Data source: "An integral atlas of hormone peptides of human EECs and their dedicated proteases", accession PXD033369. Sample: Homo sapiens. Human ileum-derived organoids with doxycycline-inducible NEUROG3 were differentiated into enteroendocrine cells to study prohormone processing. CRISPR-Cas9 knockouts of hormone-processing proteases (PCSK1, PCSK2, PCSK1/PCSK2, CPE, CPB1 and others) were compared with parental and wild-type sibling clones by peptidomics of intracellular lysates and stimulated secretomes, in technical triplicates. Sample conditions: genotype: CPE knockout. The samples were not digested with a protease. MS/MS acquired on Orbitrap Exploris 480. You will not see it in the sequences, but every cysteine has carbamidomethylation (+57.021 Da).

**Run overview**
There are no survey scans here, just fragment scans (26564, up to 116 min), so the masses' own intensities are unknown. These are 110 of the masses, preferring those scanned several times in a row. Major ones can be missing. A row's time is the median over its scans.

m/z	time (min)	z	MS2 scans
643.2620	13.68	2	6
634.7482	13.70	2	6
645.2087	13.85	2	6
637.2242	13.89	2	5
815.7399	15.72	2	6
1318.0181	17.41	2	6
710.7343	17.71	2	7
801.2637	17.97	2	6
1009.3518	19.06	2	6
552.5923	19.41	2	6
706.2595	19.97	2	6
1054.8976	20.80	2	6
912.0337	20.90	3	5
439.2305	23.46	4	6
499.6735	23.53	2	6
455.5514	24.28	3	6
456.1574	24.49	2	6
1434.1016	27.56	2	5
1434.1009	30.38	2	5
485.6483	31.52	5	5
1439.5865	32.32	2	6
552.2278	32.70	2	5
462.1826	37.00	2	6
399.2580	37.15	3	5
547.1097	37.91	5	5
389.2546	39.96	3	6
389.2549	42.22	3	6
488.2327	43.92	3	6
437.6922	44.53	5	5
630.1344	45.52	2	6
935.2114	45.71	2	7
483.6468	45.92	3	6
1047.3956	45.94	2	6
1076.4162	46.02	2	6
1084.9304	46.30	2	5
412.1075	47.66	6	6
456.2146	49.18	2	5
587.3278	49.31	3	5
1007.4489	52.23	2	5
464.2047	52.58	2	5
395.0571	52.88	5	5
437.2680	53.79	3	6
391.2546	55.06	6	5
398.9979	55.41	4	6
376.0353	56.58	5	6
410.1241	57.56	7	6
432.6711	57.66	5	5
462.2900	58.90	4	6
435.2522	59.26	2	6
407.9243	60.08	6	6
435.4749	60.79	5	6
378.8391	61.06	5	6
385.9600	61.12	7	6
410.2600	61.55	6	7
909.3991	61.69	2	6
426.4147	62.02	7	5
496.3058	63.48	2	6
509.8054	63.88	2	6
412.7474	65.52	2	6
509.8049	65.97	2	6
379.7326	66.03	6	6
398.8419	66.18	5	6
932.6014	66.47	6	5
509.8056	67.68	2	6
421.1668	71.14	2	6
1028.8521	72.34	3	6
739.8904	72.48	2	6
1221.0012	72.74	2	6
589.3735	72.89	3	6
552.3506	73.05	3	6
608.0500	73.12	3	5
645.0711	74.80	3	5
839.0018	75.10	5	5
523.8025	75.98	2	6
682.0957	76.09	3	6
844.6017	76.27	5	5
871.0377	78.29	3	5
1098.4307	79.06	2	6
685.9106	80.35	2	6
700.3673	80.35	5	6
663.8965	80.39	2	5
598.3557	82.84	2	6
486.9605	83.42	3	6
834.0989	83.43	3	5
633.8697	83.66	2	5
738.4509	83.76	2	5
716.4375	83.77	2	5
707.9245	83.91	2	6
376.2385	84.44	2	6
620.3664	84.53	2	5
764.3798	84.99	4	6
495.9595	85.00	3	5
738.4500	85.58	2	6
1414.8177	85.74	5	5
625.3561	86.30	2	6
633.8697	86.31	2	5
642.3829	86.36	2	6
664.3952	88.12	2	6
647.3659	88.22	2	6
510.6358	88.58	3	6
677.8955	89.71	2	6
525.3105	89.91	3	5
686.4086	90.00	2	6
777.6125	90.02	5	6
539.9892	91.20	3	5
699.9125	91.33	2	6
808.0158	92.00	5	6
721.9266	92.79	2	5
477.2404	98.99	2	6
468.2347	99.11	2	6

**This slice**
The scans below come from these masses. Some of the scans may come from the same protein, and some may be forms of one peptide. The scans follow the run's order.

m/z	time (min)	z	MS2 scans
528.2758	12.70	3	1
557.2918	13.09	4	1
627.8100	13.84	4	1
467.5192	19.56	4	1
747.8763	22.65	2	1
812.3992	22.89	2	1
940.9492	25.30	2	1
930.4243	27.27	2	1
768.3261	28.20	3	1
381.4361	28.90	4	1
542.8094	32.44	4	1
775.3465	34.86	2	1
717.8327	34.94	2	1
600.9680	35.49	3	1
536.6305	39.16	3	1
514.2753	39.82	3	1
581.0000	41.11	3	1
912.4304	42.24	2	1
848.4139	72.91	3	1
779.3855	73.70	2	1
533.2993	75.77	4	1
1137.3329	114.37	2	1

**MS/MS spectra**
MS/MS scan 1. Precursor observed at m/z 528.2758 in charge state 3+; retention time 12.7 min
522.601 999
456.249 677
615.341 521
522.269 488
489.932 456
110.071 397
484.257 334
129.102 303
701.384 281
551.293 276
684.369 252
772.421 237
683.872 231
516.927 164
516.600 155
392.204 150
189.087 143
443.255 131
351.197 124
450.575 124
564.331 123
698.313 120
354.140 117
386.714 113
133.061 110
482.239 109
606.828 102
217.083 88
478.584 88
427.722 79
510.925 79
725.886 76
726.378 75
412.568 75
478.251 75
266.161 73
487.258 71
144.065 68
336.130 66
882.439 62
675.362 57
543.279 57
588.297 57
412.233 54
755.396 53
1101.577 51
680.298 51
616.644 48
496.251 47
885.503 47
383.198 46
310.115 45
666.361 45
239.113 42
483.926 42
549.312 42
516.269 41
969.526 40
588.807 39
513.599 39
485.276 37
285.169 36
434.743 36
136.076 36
Fragment matches: 133.061 y1, 217.083 y2-17, 482.239 b5, 522.269 precursor-18^3, 522.601 precursor-17^3, 701.384 y7, 755.396 y8-17, 772.421 y8, 882.439 b9, 1101.577 y11
Proposed peptide: GAPQQLSEASVALPTN 90%
Source protein: Intestine-specific homeobox (ISX, Q2M1V0)

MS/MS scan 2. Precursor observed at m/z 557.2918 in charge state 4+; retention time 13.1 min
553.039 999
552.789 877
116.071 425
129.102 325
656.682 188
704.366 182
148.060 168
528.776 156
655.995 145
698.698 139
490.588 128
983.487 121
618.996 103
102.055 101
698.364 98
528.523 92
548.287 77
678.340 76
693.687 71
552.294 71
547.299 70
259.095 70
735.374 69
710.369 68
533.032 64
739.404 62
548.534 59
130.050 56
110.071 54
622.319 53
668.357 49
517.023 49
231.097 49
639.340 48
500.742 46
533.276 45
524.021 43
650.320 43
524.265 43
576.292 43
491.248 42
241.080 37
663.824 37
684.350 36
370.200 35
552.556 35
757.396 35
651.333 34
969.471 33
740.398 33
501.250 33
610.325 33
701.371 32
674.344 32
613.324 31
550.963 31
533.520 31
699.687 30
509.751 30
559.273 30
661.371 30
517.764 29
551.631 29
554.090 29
Fragment matches: 102.055 a1, 116.071 y1, 231.097 a2, 241.080 b2-18, 259.095 b2, 370.200 b6-18^2, 490.588 y12^3, 500.742 y8-18^2, 509.751 y8^2, 547.299 b9-18^2, 552.789 precursor-18^4, 553.039 precursor-17^4, 576.292 y14^3, 613.324 y10-18^2, 618.996 y15^3, 622.319 y10^2, 656.682 y16^3, 661.371 b11^2, 678.340 y11-17^2, 704.366 b17^3, 710.369 b12-17^2, 735.374 y12^2, 739.404 b6-18, 757.396 b6, 983.487 b8
Proposed peptide: EEIKKEPEKPIDREKTCP 90%
Source protein: Histone deacetylase complex subunit SAP18 (SAP18, O00422)

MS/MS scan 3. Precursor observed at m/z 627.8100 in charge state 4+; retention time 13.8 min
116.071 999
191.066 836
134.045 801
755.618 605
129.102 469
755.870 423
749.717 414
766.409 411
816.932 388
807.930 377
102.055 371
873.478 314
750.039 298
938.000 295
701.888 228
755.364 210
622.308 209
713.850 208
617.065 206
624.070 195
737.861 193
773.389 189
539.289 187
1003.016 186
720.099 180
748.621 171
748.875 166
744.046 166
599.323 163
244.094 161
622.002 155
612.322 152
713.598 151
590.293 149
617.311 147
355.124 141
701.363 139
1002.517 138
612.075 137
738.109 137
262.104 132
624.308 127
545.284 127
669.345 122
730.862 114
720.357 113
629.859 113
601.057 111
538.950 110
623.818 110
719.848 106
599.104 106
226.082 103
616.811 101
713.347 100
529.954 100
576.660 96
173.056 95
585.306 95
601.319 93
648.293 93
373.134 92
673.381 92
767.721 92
Fragment matches: 102.055 immonium E, 129.102 b2^2, 134.045 y1, 173.056 y2-18, 191.066 y2, 244.094 y3-18, 262.104 y3, 373.134 y4-18, 629.859 b12^2, 673.381 b13^2, 701.888 b14^2, 749.717 b21^3, 766.409 b15^2, 773.389 b22^3, 807.930 b16-18^2, 816.932 b16^2, 873.478 b17^2, 938.000 b18^2, 1002.517 b19^2, 1003.016 b19^2 iso1
Proposed peptide: KKKASKTAENATSGETLEENEAGD 99%
Source protein: Proliferation-associated protein 2G4 (PA2G4, Q9UQ80)

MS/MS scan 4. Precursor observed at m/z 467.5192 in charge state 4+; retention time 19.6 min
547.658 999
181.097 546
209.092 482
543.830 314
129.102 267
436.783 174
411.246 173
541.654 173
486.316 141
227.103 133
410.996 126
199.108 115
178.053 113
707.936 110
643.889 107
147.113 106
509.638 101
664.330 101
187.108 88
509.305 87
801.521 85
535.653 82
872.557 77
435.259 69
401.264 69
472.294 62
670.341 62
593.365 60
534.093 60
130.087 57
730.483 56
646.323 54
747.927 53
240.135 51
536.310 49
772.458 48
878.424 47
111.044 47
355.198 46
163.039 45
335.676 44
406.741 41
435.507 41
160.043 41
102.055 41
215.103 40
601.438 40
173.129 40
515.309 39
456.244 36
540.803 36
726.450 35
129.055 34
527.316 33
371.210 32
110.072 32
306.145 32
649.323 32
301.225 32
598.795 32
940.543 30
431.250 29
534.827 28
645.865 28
Fragment matches: 102.055 a1, 129.102 y1-18, 130.087 y1-17, 147.113 y1, 173.129 y3^2, 187.108 int. VD-28, 199.108 a2, 209.092 b2-18, 215.103 int. VD, 227.103 b2, 301.225 y5^2, 306.145 b3-18, 355.198 int. PEK, 401.264 y7^2, 410.996 y15^4, 411.246 y15^4 iso1, 435.259 y16^4, 435.507 y16^4 iso1, 436.783 y8^2, 456.244 int. PEKT, 472.294 y13^3, 486.316 y9^2, 515.309 y14^3, 534.827 y10-18^2, 543.830 y10^2, 547.658 y15^3, 593.365 y11^2, 601.438 y5, 643.889 y12^2, 664.330 b6-18, 670.341 int. PEKTVD, 707.936 y13^2, 730.483 y6, 772.458 y14^2, 801.521 y7, 872.557 y8, 878.424 b8-18
Proposed peptide: EPPEKTVDVAAEKKVVK 99%
Source protein: SAP domain-containing ribonucleoprotein (SARNP, P82979)

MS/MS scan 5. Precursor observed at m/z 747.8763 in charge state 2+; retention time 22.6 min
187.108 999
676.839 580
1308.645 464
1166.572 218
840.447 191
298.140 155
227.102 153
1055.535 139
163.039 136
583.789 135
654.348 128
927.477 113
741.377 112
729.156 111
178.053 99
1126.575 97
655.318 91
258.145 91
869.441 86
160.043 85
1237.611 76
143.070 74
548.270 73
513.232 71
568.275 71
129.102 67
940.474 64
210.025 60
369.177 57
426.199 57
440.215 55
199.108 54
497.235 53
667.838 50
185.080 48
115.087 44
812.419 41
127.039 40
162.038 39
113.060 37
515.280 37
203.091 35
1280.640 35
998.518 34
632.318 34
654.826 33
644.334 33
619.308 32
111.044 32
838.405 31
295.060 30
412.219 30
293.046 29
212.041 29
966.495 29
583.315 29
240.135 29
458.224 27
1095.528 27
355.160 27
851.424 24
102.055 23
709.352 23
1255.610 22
Fragment matches: 102.055 immonium E, 115.087 a2, 187.108 y2, 199.108 int. PE-28, 227.102 int. PE, 240.135 b3, 258.145 y3, 298.140 int. APE, 355.160 int. PEAG, 369.177 b4, 412.219 y8-17^2, 426.199 int. PEAGA, 440.215 b5, 458.224 int. EKEA, 497.235 b6, 513.232 int. PEAGAS, 515.280 y5, 568.275 b7, 619.308 b13^2, 644.334 y6, 654.348 int. PVEKEA, 654.826 b14^2, 667.838 y14-18^2, 676.839 y14^2, 840.447 y8, 851.424 b10, 927.477 y9, 998.518 y10, 1055.535 y11, 1126.575 y12, 1237.611 b13, 1255.610 y13, 1308.645 b14
Proposed peptide: AAPEAGASPVEKEAPA 99%
Source protein: Myristoylated alanine-rich C-kinase substrate (MARCKS, P29966)

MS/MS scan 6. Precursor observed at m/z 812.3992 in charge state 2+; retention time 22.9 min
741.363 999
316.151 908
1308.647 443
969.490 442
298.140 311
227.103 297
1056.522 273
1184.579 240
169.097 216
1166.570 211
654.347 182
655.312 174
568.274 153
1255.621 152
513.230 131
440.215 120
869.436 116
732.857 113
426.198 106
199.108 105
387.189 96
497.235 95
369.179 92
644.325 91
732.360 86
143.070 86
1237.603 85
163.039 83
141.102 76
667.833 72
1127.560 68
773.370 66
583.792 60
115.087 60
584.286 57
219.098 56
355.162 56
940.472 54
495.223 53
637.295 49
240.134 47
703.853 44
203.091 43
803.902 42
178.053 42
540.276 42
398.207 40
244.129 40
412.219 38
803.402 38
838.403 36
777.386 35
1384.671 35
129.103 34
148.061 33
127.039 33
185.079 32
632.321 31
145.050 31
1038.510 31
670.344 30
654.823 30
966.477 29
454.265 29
Against scan 5, the neutral mass is about 129.05 Da heavier. The peaks in common include that scan's b3, b4, b5, b6, b7, b13, b14 and b14^2. Moved by the same mass: that scan's y2 to 316.151 (y3 here), y3 to 387.189 (y4 here), y5 to 644.325 (y6 here), y6 to 773.370 (y7 here), y8 to 969.490 (y9 here).
Fragment matches: 115.087 a2, 141.102 int. AP-28, 148.061 y1, 169.097 int. AP, 199.108 int. PE-28, 219.098 y2, 227.103 int. PE, 240.134 b3, 298.140 y3-18, 316.151 y3, 355.162 int. PEAG, 369.179 b4, 387.189 y4, 412.219 a5, 426.198 int. PEAGA, 440.215 b5, 454.265 int. PVEK, 497.235 b6, 513.230 int. PEAGAS, 540.276 a7, 568.274 b7, 583.792 y12-18^2, 584.286 y12-17^2, 637.295 b8-18, 644.325 y6, 654.347 int. PVEKEA, 654.823 b14^2, 655.312 b8, 732.360 y15-18^2, 732.857 y15-18^2 iso1, 741.363 y15^2, 773.370 y7, 803.402 precursor-18^2, 803.902 precursor-18^2 iso1, 969.490 y9, 1038.510 y10-18, 1056.522 y10, 1127.560 y11, 1166.570 y12-18, 1184.579 y12, 1237.603 b13, 1255.621 y13, 1308.647 b14, 1384.671 y14
Proposed peptide: AAPEAGASPVEKEAPAE 99%
Source protein: Myristoylated alanine-rich C-kinase substrate (MARCKS, P29966)

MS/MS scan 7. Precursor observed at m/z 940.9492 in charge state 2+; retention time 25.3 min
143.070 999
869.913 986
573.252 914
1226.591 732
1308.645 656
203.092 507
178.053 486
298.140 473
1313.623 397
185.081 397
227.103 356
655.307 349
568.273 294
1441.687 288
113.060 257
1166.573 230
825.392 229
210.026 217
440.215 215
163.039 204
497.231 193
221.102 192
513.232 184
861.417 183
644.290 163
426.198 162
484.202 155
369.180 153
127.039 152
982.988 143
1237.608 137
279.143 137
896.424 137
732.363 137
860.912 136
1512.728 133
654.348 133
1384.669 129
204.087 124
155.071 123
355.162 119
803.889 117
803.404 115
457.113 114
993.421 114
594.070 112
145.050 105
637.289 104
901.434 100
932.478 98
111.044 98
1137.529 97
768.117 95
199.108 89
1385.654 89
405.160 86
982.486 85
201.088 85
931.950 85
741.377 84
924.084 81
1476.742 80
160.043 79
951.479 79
Compared with scan 6, the neutral mass is about 257.10 Da heavier. The peaks in common include scan 6's b4, b5, b6, b7, b8, b13 and b14. Moved by the same mass: scan 6's y1 to 405.160 (y4 here), y3 to 573.252 (y6 here), y4 to 644.290 (y7 here), y6 to 901.434 (y9 here), y9 to 1226.591 (y12 here).
Fragment matches: 199.108 int. PE-28, 201.088 y2-18, 227.103 int. PE, 298.140 int. APE, 355.162 int. PEAG, 369.180 b4, 405.160 y4, 426.198 int. PEAGA, 440.215 b5, 484.202 int. PAEGE, 497.231 b6, 513.232 int. PEAGAS, 568.273 b7, 573.252 y6, 637.289 b8-18, 644.290 y7, 654.348 int. PVEKEA, 655.307 b8, 803.404 b17^2, 860.912 y18-18^2, 861.417 y18-18^2 iso1, 869.913 y18^2, 896.424 b19^2, 901.434 y9, 931.950 precursor-18^2, 1226.591 y12, 1237.608 b13, 1308.645 b14, 1313.623 y13, 1384.669 y14, 1441.687 y15, 1476.742 b16, 1512.728 y16
Proposed peptide: AAPEAGASPVEKEAPAEGEA 99%
Source protein: Myristoylated alanine-rich C-kinase substrate (MARCKS, P29966)

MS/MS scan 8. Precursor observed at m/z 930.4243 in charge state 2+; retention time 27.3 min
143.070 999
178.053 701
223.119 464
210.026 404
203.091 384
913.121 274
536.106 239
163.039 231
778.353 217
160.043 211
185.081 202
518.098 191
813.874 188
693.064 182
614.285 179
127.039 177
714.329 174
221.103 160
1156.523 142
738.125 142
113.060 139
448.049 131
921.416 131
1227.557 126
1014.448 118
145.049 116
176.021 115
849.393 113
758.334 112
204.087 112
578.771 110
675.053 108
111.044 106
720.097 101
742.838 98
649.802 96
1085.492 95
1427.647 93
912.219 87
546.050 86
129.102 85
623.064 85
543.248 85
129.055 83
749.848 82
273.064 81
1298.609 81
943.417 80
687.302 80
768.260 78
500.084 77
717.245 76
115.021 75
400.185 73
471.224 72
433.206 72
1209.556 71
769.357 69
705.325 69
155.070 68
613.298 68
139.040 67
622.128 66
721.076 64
Fragment matches: 433.206 y6, 543.248 b13^2, 578.771 b14^2, 614.285 b15^2, 649.802 b16^2, 687.302 b7, 705.325 b17-18^2, 714.329 b17^2, 749.848 b18^2, 758.334 b8, 769.357 b19-18^2, 778.353 b19^2, 813.874 b20^2, 849.393 b21^2, 921.416 precursor-18^2, 943.417 b11, 1014.448 b12, 1085.492 b13, 1156.523 b14, 1209.556 b15-18, 1227.557 b15, 1298.609 b16, 1427.647 b17
Proposed peptide: EGGKDEAAGGAAAAAAEAGAASG 99%
Source protein: Myristoylated alanine-rich C-kinase substrate (MARCKS, P29966)

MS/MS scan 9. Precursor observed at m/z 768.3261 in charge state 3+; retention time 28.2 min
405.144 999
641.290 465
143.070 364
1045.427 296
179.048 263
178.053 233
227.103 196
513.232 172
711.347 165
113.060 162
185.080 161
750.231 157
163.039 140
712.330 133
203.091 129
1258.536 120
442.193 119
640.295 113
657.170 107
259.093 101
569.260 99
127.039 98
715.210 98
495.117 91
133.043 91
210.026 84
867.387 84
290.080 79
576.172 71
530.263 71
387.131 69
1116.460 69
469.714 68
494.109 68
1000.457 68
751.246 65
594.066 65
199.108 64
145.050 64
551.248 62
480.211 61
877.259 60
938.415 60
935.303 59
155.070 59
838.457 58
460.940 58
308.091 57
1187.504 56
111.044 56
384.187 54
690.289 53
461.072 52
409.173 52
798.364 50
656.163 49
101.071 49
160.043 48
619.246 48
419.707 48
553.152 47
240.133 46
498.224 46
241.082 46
Fragment matches: 101.071 immonium Q, 133.043 immonium C(cam), 179.048 y1, 240.133 int. PAA, 241.082 b2-18, 259.093 b2, 290.080 y2-18, 308.091 y2, 384.187 int. APSQ, 387.131 y3-18, 405.144 y3, 409.173 b4-18, 442.193 int. PSQE, 480.211 b5-18, 498.224 b5, 513.232 int. PSQEA, 551.248 b6-18, 569.260 b6, 640.295 b7, 641.290 int. PSQEAQ, 798.364 b9, 867.387 b10-18, 938.415 b11-18, 1045.427 y9, 1116.460 b12, 1187.504 b13, 1258.536 b14
Proposed peptide: EEPAAAAASSACAAPSQEAQPEC 99%
Source protein: Myristoylated alanine-rich C-kinase substrate (MARCKS, P29966)

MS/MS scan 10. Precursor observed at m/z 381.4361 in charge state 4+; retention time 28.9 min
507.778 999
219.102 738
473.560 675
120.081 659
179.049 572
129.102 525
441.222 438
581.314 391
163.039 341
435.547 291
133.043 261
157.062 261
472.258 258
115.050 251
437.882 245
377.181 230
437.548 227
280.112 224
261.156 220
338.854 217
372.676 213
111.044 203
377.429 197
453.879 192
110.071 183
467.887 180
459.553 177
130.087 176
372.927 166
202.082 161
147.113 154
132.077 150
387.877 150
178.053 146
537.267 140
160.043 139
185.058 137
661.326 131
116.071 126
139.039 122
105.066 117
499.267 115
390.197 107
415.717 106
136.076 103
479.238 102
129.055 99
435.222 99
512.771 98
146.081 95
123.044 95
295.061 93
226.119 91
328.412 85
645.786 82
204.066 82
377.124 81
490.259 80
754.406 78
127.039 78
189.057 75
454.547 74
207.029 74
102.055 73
Fragment matches: 102.055 immonium E, 110.071 immonium H, 120.081 immonium F, 129.102 y1-18, 130.087 y1-17, 133.043 immonium C(cam), 147.113 y1, 185.058 b2-17, 202.082 b2, 261.156 y2, 338.854 y8^3, 377.181 precursor-17^4, 377.429 precursor-17^4 iso1, 387.877 y9^3, 390.197 y3, 415.717 y6^2, 441.222 y10^3, 472.258 y7^2, 479.238 y11^3, 499.267 y8-17^2, 507.778 y8^2, 537.267 y4, 581.314 y9^2, 661.326 y10^2
Proposed peptide: SNCFAIRHFENK 99%
Source protein: Integral membrane protein 2B (ITM2B, Q9Y287)

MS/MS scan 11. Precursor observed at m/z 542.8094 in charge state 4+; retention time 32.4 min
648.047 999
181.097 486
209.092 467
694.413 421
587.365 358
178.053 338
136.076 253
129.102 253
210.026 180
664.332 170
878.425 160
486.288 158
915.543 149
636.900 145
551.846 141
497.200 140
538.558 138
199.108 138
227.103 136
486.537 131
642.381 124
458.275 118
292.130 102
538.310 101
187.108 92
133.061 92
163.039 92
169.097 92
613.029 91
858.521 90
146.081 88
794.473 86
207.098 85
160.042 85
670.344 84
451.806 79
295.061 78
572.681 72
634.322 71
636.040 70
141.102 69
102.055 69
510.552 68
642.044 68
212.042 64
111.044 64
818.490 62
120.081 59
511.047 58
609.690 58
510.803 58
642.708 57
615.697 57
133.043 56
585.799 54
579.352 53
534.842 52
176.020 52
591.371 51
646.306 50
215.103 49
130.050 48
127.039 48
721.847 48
Compared with scan 4, the neutral mass is about 301.16 Da heavier. Recurring here: scan 4's b2. Shifted by that mass, divided by the ion's charge: that scan's y5^2 to 451.806 (y8^2 here), y7^2 to 551.846 (y10^2 here), y8^2 to 587.365 (y11^2 here), y9^2 to 636.900 (y12^2 here), y10^2 to 694.413 (y13^2 here).
Fragment matches: 102.055 a1, 187.108 int. VD-28, 199.108 a2, 207.098 y2, 209.092 b2-18, 215.103 int. VD, 227.103 b2, 451.806 y8^2, 486.288 y18^4, 486.537 y18^4 iso1, 510.552 y19^4, 510.803 y19^4 iso1, 538.310 precursor-18^4, 538.558 precursor-17^4, 551.846 y10^2, 572.681 y16^3, 587.365 y11^2, 615.697 y17^3, 636.900 y12^2, 648.047 y18^3, 664.332 b6-18, 670.344 int. PEKTVD, 694.413 y13^2, 794.473 y15^2, 858.521 y16^2, 878.425 b8-18
Proposed peptide: EPPEKTVDVAAEKKVVKITS 99%
Source protein: SAP domain-containing ribonucleoprotein (SARNP, P82979)

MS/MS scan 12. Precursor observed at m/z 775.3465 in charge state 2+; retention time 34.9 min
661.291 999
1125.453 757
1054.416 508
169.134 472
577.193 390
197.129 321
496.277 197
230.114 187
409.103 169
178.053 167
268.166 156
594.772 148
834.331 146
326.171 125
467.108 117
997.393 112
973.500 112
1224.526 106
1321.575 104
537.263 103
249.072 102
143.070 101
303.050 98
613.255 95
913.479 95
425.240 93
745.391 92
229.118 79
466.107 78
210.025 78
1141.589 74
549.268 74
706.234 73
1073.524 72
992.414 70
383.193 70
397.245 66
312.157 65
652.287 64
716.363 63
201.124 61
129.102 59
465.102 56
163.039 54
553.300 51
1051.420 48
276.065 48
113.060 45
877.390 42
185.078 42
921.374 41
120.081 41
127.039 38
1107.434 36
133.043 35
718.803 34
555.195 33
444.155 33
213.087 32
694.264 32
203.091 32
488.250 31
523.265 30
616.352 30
Fragment matches: 133.043 immonium C(cam), 169.134 int. PV-28, 197.129 int. PV, 201.124 a2, 213.087 int. DP, 229.118 b2, 249.072 y2, 268.166 int. PVA, 276.065 int. CD, 312.157 int. DPV, 326.171 b3, 383.193 int. DPVA, 397.245 a4, 409.103 y3, 425.240 b4, 444.155 int. PACD, 488.250 int. PVAGY, 496.277 b5, 553.300 b6, 577.193 y5, 652.287 y12-18^2, 661.291 y12^2, 706.234 y6, 716.363 b7, 718.803 y13^2, 834.331 y7, 973.500 b9, 997.393 y8, 1054.416 y9, 1107.434 y10-18, 1125.453 y10, 1141.589 b11, 1224.526 y11, 1321.575 y12
Proposed peptide: LDPVAGYKEPACDD 99%
Source protein: Alpha-2-HS-glycoprotein (AHSG, P12763, Bos taurus), a common contaminant

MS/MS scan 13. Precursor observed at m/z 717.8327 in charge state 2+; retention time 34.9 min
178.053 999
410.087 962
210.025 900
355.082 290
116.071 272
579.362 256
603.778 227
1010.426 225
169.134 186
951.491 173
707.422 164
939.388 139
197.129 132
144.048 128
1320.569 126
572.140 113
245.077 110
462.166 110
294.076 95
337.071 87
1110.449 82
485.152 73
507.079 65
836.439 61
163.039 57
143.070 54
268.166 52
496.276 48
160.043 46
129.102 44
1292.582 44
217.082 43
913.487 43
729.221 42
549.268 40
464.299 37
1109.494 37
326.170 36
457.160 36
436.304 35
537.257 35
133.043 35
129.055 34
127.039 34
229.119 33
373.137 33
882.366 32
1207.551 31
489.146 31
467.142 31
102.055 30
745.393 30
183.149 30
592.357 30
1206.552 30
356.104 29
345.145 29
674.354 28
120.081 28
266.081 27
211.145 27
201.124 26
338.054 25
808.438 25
Relative to scan 12, this peptide measures about 115.03 Da lighter. Shared peaks include scan 12's b2, b3 and b5. Shifted by that mass: scan 12's y3 to 294.076 (y2 here), y5 to 462.166 (y4 here), y8 to 882.366 (y7 here), y9 to 939.388 (y8 here), y10 to 1010.426 (y9 here).
Fragment matches: 102.055 immonium E, 133.043 immonium C(cam), 201.124 a2, 229.119 b2, 294.076 y2, 326.170 b3, 462.166 y4, 496.276 b5, 603.778 y11^2, 882.366 y7, 939.388 y8, 1010.426 y9, 1109.494 y10, 1206.552 y11, 1207.551 y11 iso1
Proposed peptide: LDPVAGYKEPACD 90%
Source protein: Alpha-2-HS-glycoprotein (AHSG, P12763, Bos taurus), a common contaminant

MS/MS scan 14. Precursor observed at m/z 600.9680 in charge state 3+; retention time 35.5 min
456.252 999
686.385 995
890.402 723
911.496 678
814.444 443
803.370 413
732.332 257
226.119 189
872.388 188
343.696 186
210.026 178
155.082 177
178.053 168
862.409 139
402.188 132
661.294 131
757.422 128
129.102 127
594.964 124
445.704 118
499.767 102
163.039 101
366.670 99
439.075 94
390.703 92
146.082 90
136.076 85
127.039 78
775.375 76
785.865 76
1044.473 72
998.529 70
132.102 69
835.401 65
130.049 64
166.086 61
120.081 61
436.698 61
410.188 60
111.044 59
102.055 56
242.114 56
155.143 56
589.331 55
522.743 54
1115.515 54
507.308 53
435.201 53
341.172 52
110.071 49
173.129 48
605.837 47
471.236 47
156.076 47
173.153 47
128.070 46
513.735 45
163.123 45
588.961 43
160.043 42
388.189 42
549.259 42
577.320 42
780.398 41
Fragment matches: 102.055 immonium E, 132.102 y1, 136.076 immonium Y, 155.082 int. PG, 226.119 int. PGA, 242.114 int. SPG, 343.696 y6^2, 366.670 b6^2, 402.188 b7^2, 435.201 b3, 436.698 b8-18^2, 445.704 b8^2, 456.252 y9^2, 499.767 y10^2, 513.735 b10-18^2, 522.743 b10^2, 549.259 b11-18^2, 589.331 y5, 594.964 precursor-18^3, 661.294 b5, 686.385 y6, 732.332 b6, 757.422 y7, 775.375 a7, 785.865 b15^2, 803.370 b7, 814.444 y8, 835.401 b16^2, 862.409 a8, 872.388 b8-18, 890.402 b8, 911.496 y9, 998.529 y10, 1044.473 b10, 1115.515 b11
Proposed peptide: YRDPEAASPGAPSRDVL 99%
Source protein: Synaptotagmin-7 (SYT7, O43581)

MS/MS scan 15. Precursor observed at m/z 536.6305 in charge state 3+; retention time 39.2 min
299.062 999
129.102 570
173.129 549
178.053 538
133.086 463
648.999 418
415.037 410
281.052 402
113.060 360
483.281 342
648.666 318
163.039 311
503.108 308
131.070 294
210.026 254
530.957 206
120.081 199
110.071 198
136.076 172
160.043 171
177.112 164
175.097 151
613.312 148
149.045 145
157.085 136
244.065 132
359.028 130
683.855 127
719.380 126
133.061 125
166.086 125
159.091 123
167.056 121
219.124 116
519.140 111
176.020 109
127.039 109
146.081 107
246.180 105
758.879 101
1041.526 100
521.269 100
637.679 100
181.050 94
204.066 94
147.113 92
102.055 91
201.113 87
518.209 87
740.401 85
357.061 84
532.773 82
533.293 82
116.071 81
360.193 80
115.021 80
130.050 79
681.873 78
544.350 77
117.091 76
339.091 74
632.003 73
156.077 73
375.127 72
Fragment matches: 102.055 immonium E, 110.071 immonium H, 133.061 y1, 530.957 precursor-17^3, 532.773 b10^2, 544.350 y5, 681.873 b13^2, 683.855 y13^2, 740.401 y14^2
Proposed peptide: KLDEAVAEAHLGKLN 90%
Source protein: Adenosylhomocysteinase (AHCY, P23526)

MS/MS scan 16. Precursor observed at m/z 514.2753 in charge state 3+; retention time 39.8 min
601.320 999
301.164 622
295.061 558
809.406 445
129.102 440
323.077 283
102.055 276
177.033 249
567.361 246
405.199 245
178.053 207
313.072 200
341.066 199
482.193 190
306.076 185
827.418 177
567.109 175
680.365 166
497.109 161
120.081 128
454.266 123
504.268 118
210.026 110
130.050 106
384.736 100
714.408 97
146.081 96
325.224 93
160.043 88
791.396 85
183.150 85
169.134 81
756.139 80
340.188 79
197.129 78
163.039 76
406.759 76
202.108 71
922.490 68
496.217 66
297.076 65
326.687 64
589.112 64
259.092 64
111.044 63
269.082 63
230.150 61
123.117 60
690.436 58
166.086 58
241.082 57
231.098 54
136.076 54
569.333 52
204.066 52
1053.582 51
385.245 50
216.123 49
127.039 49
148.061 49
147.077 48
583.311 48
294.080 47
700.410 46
Fragment matches: 102.055 a1, 130.050 y1-18, 148.061 y1, 231.098 a2, 241.082 b2-18, 259.092 b2, 301.164 y5^2, 325.224 int. PVK, 340.188 int. PIE, 405.199 y3, 454.266 int. PVKE, 504.268 y4, 583.311 y5-18, 601.320 y5, 680.365 b6-18, 714.408 y6, 809.406 b7-18, 827.418 b7, 922.490 b8-18, 1053.582 y9
Proposed peptide: EETKPIELPVKEE 99%
Source protein: SAP domain-containing ribonucleoprotein (SARNP, P82979)

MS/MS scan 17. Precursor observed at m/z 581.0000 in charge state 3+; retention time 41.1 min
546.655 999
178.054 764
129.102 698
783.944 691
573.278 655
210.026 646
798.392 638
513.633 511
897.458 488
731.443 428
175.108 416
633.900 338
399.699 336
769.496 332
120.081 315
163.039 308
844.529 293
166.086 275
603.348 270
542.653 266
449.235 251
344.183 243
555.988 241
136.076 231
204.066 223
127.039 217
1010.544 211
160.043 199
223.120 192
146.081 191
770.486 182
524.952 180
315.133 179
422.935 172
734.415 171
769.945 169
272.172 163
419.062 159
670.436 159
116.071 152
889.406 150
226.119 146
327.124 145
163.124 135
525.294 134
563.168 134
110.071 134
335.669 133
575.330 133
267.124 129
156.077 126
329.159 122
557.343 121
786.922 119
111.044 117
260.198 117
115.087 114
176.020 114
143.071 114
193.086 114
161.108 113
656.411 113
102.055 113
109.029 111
Fragment matches: 120.081 immonium F, 156.077 b3-18^2, 175.108 y2, 329.159 b3, 335.669 b6^2, 399.699 b7^2, 449.235 b8^2, 542.653 y16^3, 573.278 b5, 575.330 precursor-17^3, 603.348 y7, 731.443 y8, 734.415 b14^2, 783.944 b15^2, 798.392 b7, 844.529 y9, 897.458 b8, 1010.544 b9
Proposed peptide: DGRPFPQVIKSKGGVVG 99%
Source protein: Fructose-bisphosphate aldolase A (ALDOA, P04075)

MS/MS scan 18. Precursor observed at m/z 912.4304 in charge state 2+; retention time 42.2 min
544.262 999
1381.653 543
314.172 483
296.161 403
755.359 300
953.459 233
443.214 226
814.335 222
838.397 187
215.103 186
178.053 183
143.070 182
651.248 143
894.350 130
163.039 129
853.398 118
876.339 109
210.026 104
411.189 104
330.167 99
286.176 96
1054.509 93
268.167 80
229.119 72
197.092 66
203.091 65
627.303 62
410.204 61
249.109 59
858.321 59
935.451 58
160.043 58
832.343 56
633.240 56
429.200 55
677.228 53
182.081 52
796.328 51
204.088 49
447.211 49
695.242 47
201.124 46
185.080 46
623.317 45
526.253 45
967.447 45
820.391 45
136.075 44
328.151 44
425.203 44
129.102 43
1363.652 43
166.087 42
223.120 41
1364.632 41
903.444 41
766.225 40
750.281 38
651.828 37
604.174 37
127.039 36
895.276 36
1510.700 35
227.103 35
Fragment matches: 197.092 b2-18, 201.124 int. TV, 215.103 b2, 227.103 int. EP, 229.119 int. VE, 249.109 y2, 286.176 a3, 296.161 b3-18, 314.172 b3, 328.151 int. PET, 330.167 int. TVE, 410.204 int. PTPN, 425.203 b4-18, 429.200 y4-18, 443.214 b4, 447.211 y4, 526.253 y5-18, 544.262 y5, 627.303 int. PETTPT, 755.359 y7, 838.397 y8-18, 853.398 b8-18, 935.451 y9-18, 953.459 y9, 1054.509 y10, 1363.652 y13-18, 1364.632 y13-17, 1381.653 y13, 1510.700 y14
Proposed peptide: (ac)-ATVEPETTPTPNPPTTE 99%
Source protein: Eukaryotic translation initiation factor 4E (EIF4E, P06730)

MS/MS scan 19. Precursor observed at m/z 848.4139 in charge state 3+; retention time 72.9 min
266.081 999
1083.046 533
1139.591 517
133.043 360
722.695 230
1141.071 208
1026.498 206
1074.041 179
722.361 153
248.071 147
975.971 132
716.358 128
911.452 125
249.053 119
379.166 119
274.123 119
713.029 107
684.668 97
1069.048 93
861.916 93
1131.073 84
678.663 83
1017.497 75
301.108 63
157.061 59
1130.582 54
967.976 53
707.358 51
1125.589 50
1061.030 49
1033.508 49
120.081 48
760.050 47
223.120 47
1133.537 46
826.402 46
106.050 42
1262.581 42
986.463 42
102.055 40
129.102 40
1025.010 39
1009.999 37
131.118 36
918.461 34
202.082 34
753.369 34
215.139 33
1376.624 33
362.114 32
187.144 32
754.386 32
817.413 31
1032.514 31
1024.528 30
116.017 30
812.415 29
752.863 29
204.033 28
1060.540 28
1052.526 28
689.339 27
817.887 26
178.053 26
Fragment matches: 102.055 immonium E, 106.050 y1, 120.081 immonium F, 133.043 immonium C(cam), 187.144 int. TL-28, 202.082 b2, 215.139 int. TL, 248.071 y2-18, 266.081 y2, 274.123 int. IC, 362.114 b3, 379.166 y3, 752.863 b12^2, 753.369 b12^2 iso1, 817.887 b13-17^2, 826.402 b13^2, 861.916 b14^2, 911.452 b15^2, 975.971 b16^2, 986.463 b8, 1017.497 b17-18^2, 1026.498 b17^2, 1074.041 b18-18^2, 1083.046 b18^2, 1130.582 b19-18^2, 1131.073 b19-17^2, 1133.537 b9, 1139.591 b19^2, 1262.581 b10, 1376.624 b11
Proposed peptide: SNCFAIRHFENKFAVETLICS 99%
Source protein: Integral membrane protein 2B (ITM2B, Q9Y287)

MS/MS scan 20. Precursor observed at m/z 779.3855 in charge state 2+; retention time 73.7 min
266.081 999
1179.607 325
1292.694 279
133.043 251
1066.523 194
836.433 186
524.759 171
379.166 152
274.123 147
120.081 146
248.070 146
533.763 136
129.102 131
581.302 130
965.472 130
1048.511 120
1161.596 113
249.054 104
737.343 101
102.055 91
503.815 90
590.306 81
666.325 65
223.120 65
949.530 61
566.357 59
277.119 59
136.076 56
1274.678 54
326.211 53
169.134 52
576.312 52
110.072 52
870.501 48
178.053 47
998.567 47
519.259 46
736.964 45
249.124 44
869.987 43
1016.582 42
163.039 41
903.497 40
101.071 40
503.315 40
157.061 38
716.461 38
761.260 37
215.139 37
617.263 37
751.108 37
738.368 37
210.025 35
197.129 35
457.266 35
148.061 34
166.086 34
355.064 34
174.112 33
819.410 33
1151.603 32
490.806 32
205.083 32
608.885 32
Compared with scan 19, this peptide measures about 985.46 Da lighter. Shared peaks include that scan's y2 and y3. Moved by the same mass, divided by the ion's charge: scan 19's b10 to 277.119 (b2 here), b17^2 to 533.763 (b9^2 here), b18^2 to 590.306 (b10^2 here).
Fragment matches: 102.055 immonium E, 120.081 immonium F, 133.043 immonium C(cam), 197.129 int. TL-18, 215.139 int. TL, 248.070 y2-18, 249.124 a2, 266.081 y2, 274.123 int. IC, 277.119 b2, 379.166 y3, 457.266 int. ETLI, 519.259 b4, 524.759 b9-18^2, 533.763 b9^2, 581.302 b10-18^2, 590.306 b10^2, 666.325 b5, 819.410 b7-17, 836.433 b7, 965.472 b8, 1048.511 b9-18, 1066.523 b9, 1161.596 b10-18, 1179.607 b10, 1274.678 b11-18, 1292.694 b11
Proposed peptide: FENKFAVETLICS 99%
Source protein: Integral membrane protein 2B (ITM2B, Q9Y287)

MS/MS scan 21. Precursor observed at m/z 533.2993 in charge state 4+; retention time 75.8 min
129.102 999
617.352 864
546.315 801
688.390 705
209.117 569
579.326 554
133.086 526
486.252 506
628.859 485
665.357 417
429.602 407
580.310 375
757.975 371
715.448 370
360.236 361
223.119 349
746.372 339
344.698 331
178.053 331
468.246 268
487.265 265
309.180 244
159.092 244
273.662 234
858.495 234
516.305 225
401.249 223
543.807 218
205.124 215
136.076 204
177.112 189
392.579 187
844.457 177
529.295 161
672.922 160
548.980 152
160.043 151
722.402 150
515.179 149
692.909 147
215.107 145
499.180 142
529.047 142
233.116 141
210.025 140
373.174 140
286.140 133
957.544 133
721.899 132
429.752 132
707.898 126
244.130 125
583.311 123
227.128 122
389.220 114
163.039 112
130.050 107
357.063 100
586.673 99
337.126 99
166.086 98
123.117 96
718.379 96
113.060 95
Fragment matches: 129.102 y1-18, 130.050 b1, 136.076 immonium Y, 159.092 immonium W, 244.130 int. DK, 273.662 y4^2, 286.140 int. VAD, 309.180 y5^2, 344.698 y6^2, 360.236 y3, 373.174 b3, 389.220 int. PYK, 429.752 y8^2, 468.246 b4-18, 486.252 b4, 529.047 precursor-17^4, 529.295 precursor-17^4 iso1, 543.807 y10^2, 546.315 y4, 548.980 y15^3, 579.326 y11^2, 580.310 b10^2, 583.311 b5, 586.673 y16^3, 617.352 y5, 628.859 y12^2, 665.357 b12^2, 688.390 y6, 692.909 y13^2, 718.379 a6, 721.899 b13^2, 722.402 b13^2 iso1, 746.372 b6, 858.495 y8
Proposed peptide: (ac)-SDKLPYKVADIGLAAWGRK 99%
Source protein: Adenosylhomocysteinase (AHCY, P23526)

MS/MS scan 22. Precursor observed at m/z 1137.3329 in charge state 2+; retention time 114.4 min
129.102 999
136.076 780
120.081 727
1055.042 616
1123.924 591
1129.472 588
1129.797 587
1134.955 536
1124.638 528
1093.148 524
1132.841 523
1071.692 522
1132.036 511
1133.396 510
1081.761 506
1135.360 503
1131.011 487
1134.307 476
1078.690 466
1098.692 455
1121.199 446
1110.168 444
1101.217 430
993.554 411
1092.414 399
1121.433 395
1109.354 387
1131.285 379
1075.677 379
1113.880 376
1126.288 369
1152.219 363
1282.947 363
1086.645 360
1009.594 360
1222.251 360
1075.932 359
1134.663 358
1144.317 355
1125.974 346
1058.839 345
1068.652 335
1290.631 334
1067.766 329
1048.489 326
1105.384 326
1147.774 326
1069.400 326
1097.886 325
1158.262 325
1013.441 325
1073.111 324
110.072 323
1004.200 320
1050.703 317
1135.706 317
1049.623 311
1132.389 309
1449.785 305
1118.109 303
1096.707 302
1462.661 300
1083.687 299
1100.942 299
Fragment matches: nothing assigned
Proposed peptide: unidentified

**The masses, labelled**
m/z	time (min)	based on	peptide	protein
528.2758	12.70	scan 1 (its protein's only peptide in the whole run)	GAPQQLSEASVALPTN	ISX (rests on one peptide)
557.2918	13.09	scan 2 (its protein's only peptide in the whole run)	EEIKKEPEKPIDREKTCP	SAP18 (rests on one peptide)
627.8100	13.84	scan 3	KKKASKTAENATSGETLEENEAGD	PA2G4
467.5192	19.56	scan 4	EPPEKTVDVAAEKKVVK	SARNP
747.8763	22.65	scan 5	AAPEAGASPVEKEAPA	MARCKS
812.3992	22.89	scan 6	AAPEAGASPVEKEAPAE	MARCKS
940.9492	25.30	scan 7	AAPEAGASPVEKEAPAEGEA	MARCKS
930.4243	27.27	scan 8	EGGKDEAAGGAAAAAAEAGAASG	MARCKS
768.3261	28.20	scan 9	EEPAAAAASSACAAPSQEAQPEC	MARCKS
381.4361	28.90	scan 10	SNCFAIRHFENK	ITM2B
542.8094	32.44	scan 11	EPPEKTVDVAAEKKVVKITS	SARNP
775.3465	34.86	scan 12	LDPVAGYKEPACDD	AHSG of Bos taurus, a contaminant
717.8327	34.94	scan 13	LDPVAGYKEPACD	AHSG of Bos taurus, a contaminant
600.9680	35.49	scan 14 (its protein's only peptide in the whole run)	YRDPEAASPGAPSRDVL	SYT7 (rests on one peptide)
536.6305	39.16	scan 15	KLDEAVAEAHLGKLN	AHCY
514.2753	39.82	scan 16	EETKPIELPVKEE	SARNP
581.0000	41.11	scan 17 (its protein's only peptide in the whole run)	DGRPFPQVIKSKGGVVG	ALDOA (rests on one peptide)
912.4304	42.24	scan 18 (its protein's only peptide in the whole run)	(ac)-ATVEPETTPTPNPPTTE	EIF4E (rests on one peptide)
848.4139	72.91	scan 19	SNCFAIRHFENKFAVETLICS	ITM2B
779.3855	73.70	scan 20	FENKFAVETLICS	ITM2B
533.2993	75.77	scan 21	(ac)-SDKLPYKVADIGLAAWGRK	AHCY
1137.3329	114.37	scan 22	no label	-

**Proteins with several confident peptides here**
- Scans 4, 11 and 16: 3 peptides of SAP domain-containing ribonucleoprotein (SARNP, P82979). These scans cover residues 63-95 of its 210 residues.
- Scans 5, 6, 7, 8 and 9: 5 peptides of Myristoylated alanine-rich C-kinase substrate (MARCKS, P29966). These scans cover residues 94-113, 190-212 and 299-321 of its 332 residues.
- Scans 10, 19 and 20: 3 peptides of Integral membrane protein 2B (ITM2B, Q9Y287). These scans cover residues 246-266 of its 266 residues.
- Scans 12 and 13: 2 peptides of Alpha-2-HS-glycoprotein (AHSG, P12763, Bos taurus), a common contaminant. These scans cover residues 21-34 of its 359 residues.
- Scans 15 and 21: 2 peptides of Adenosylhomocysteinase (AHCY, P23526). These scans cover residues 2-20 and 389-403 of its 432 residues.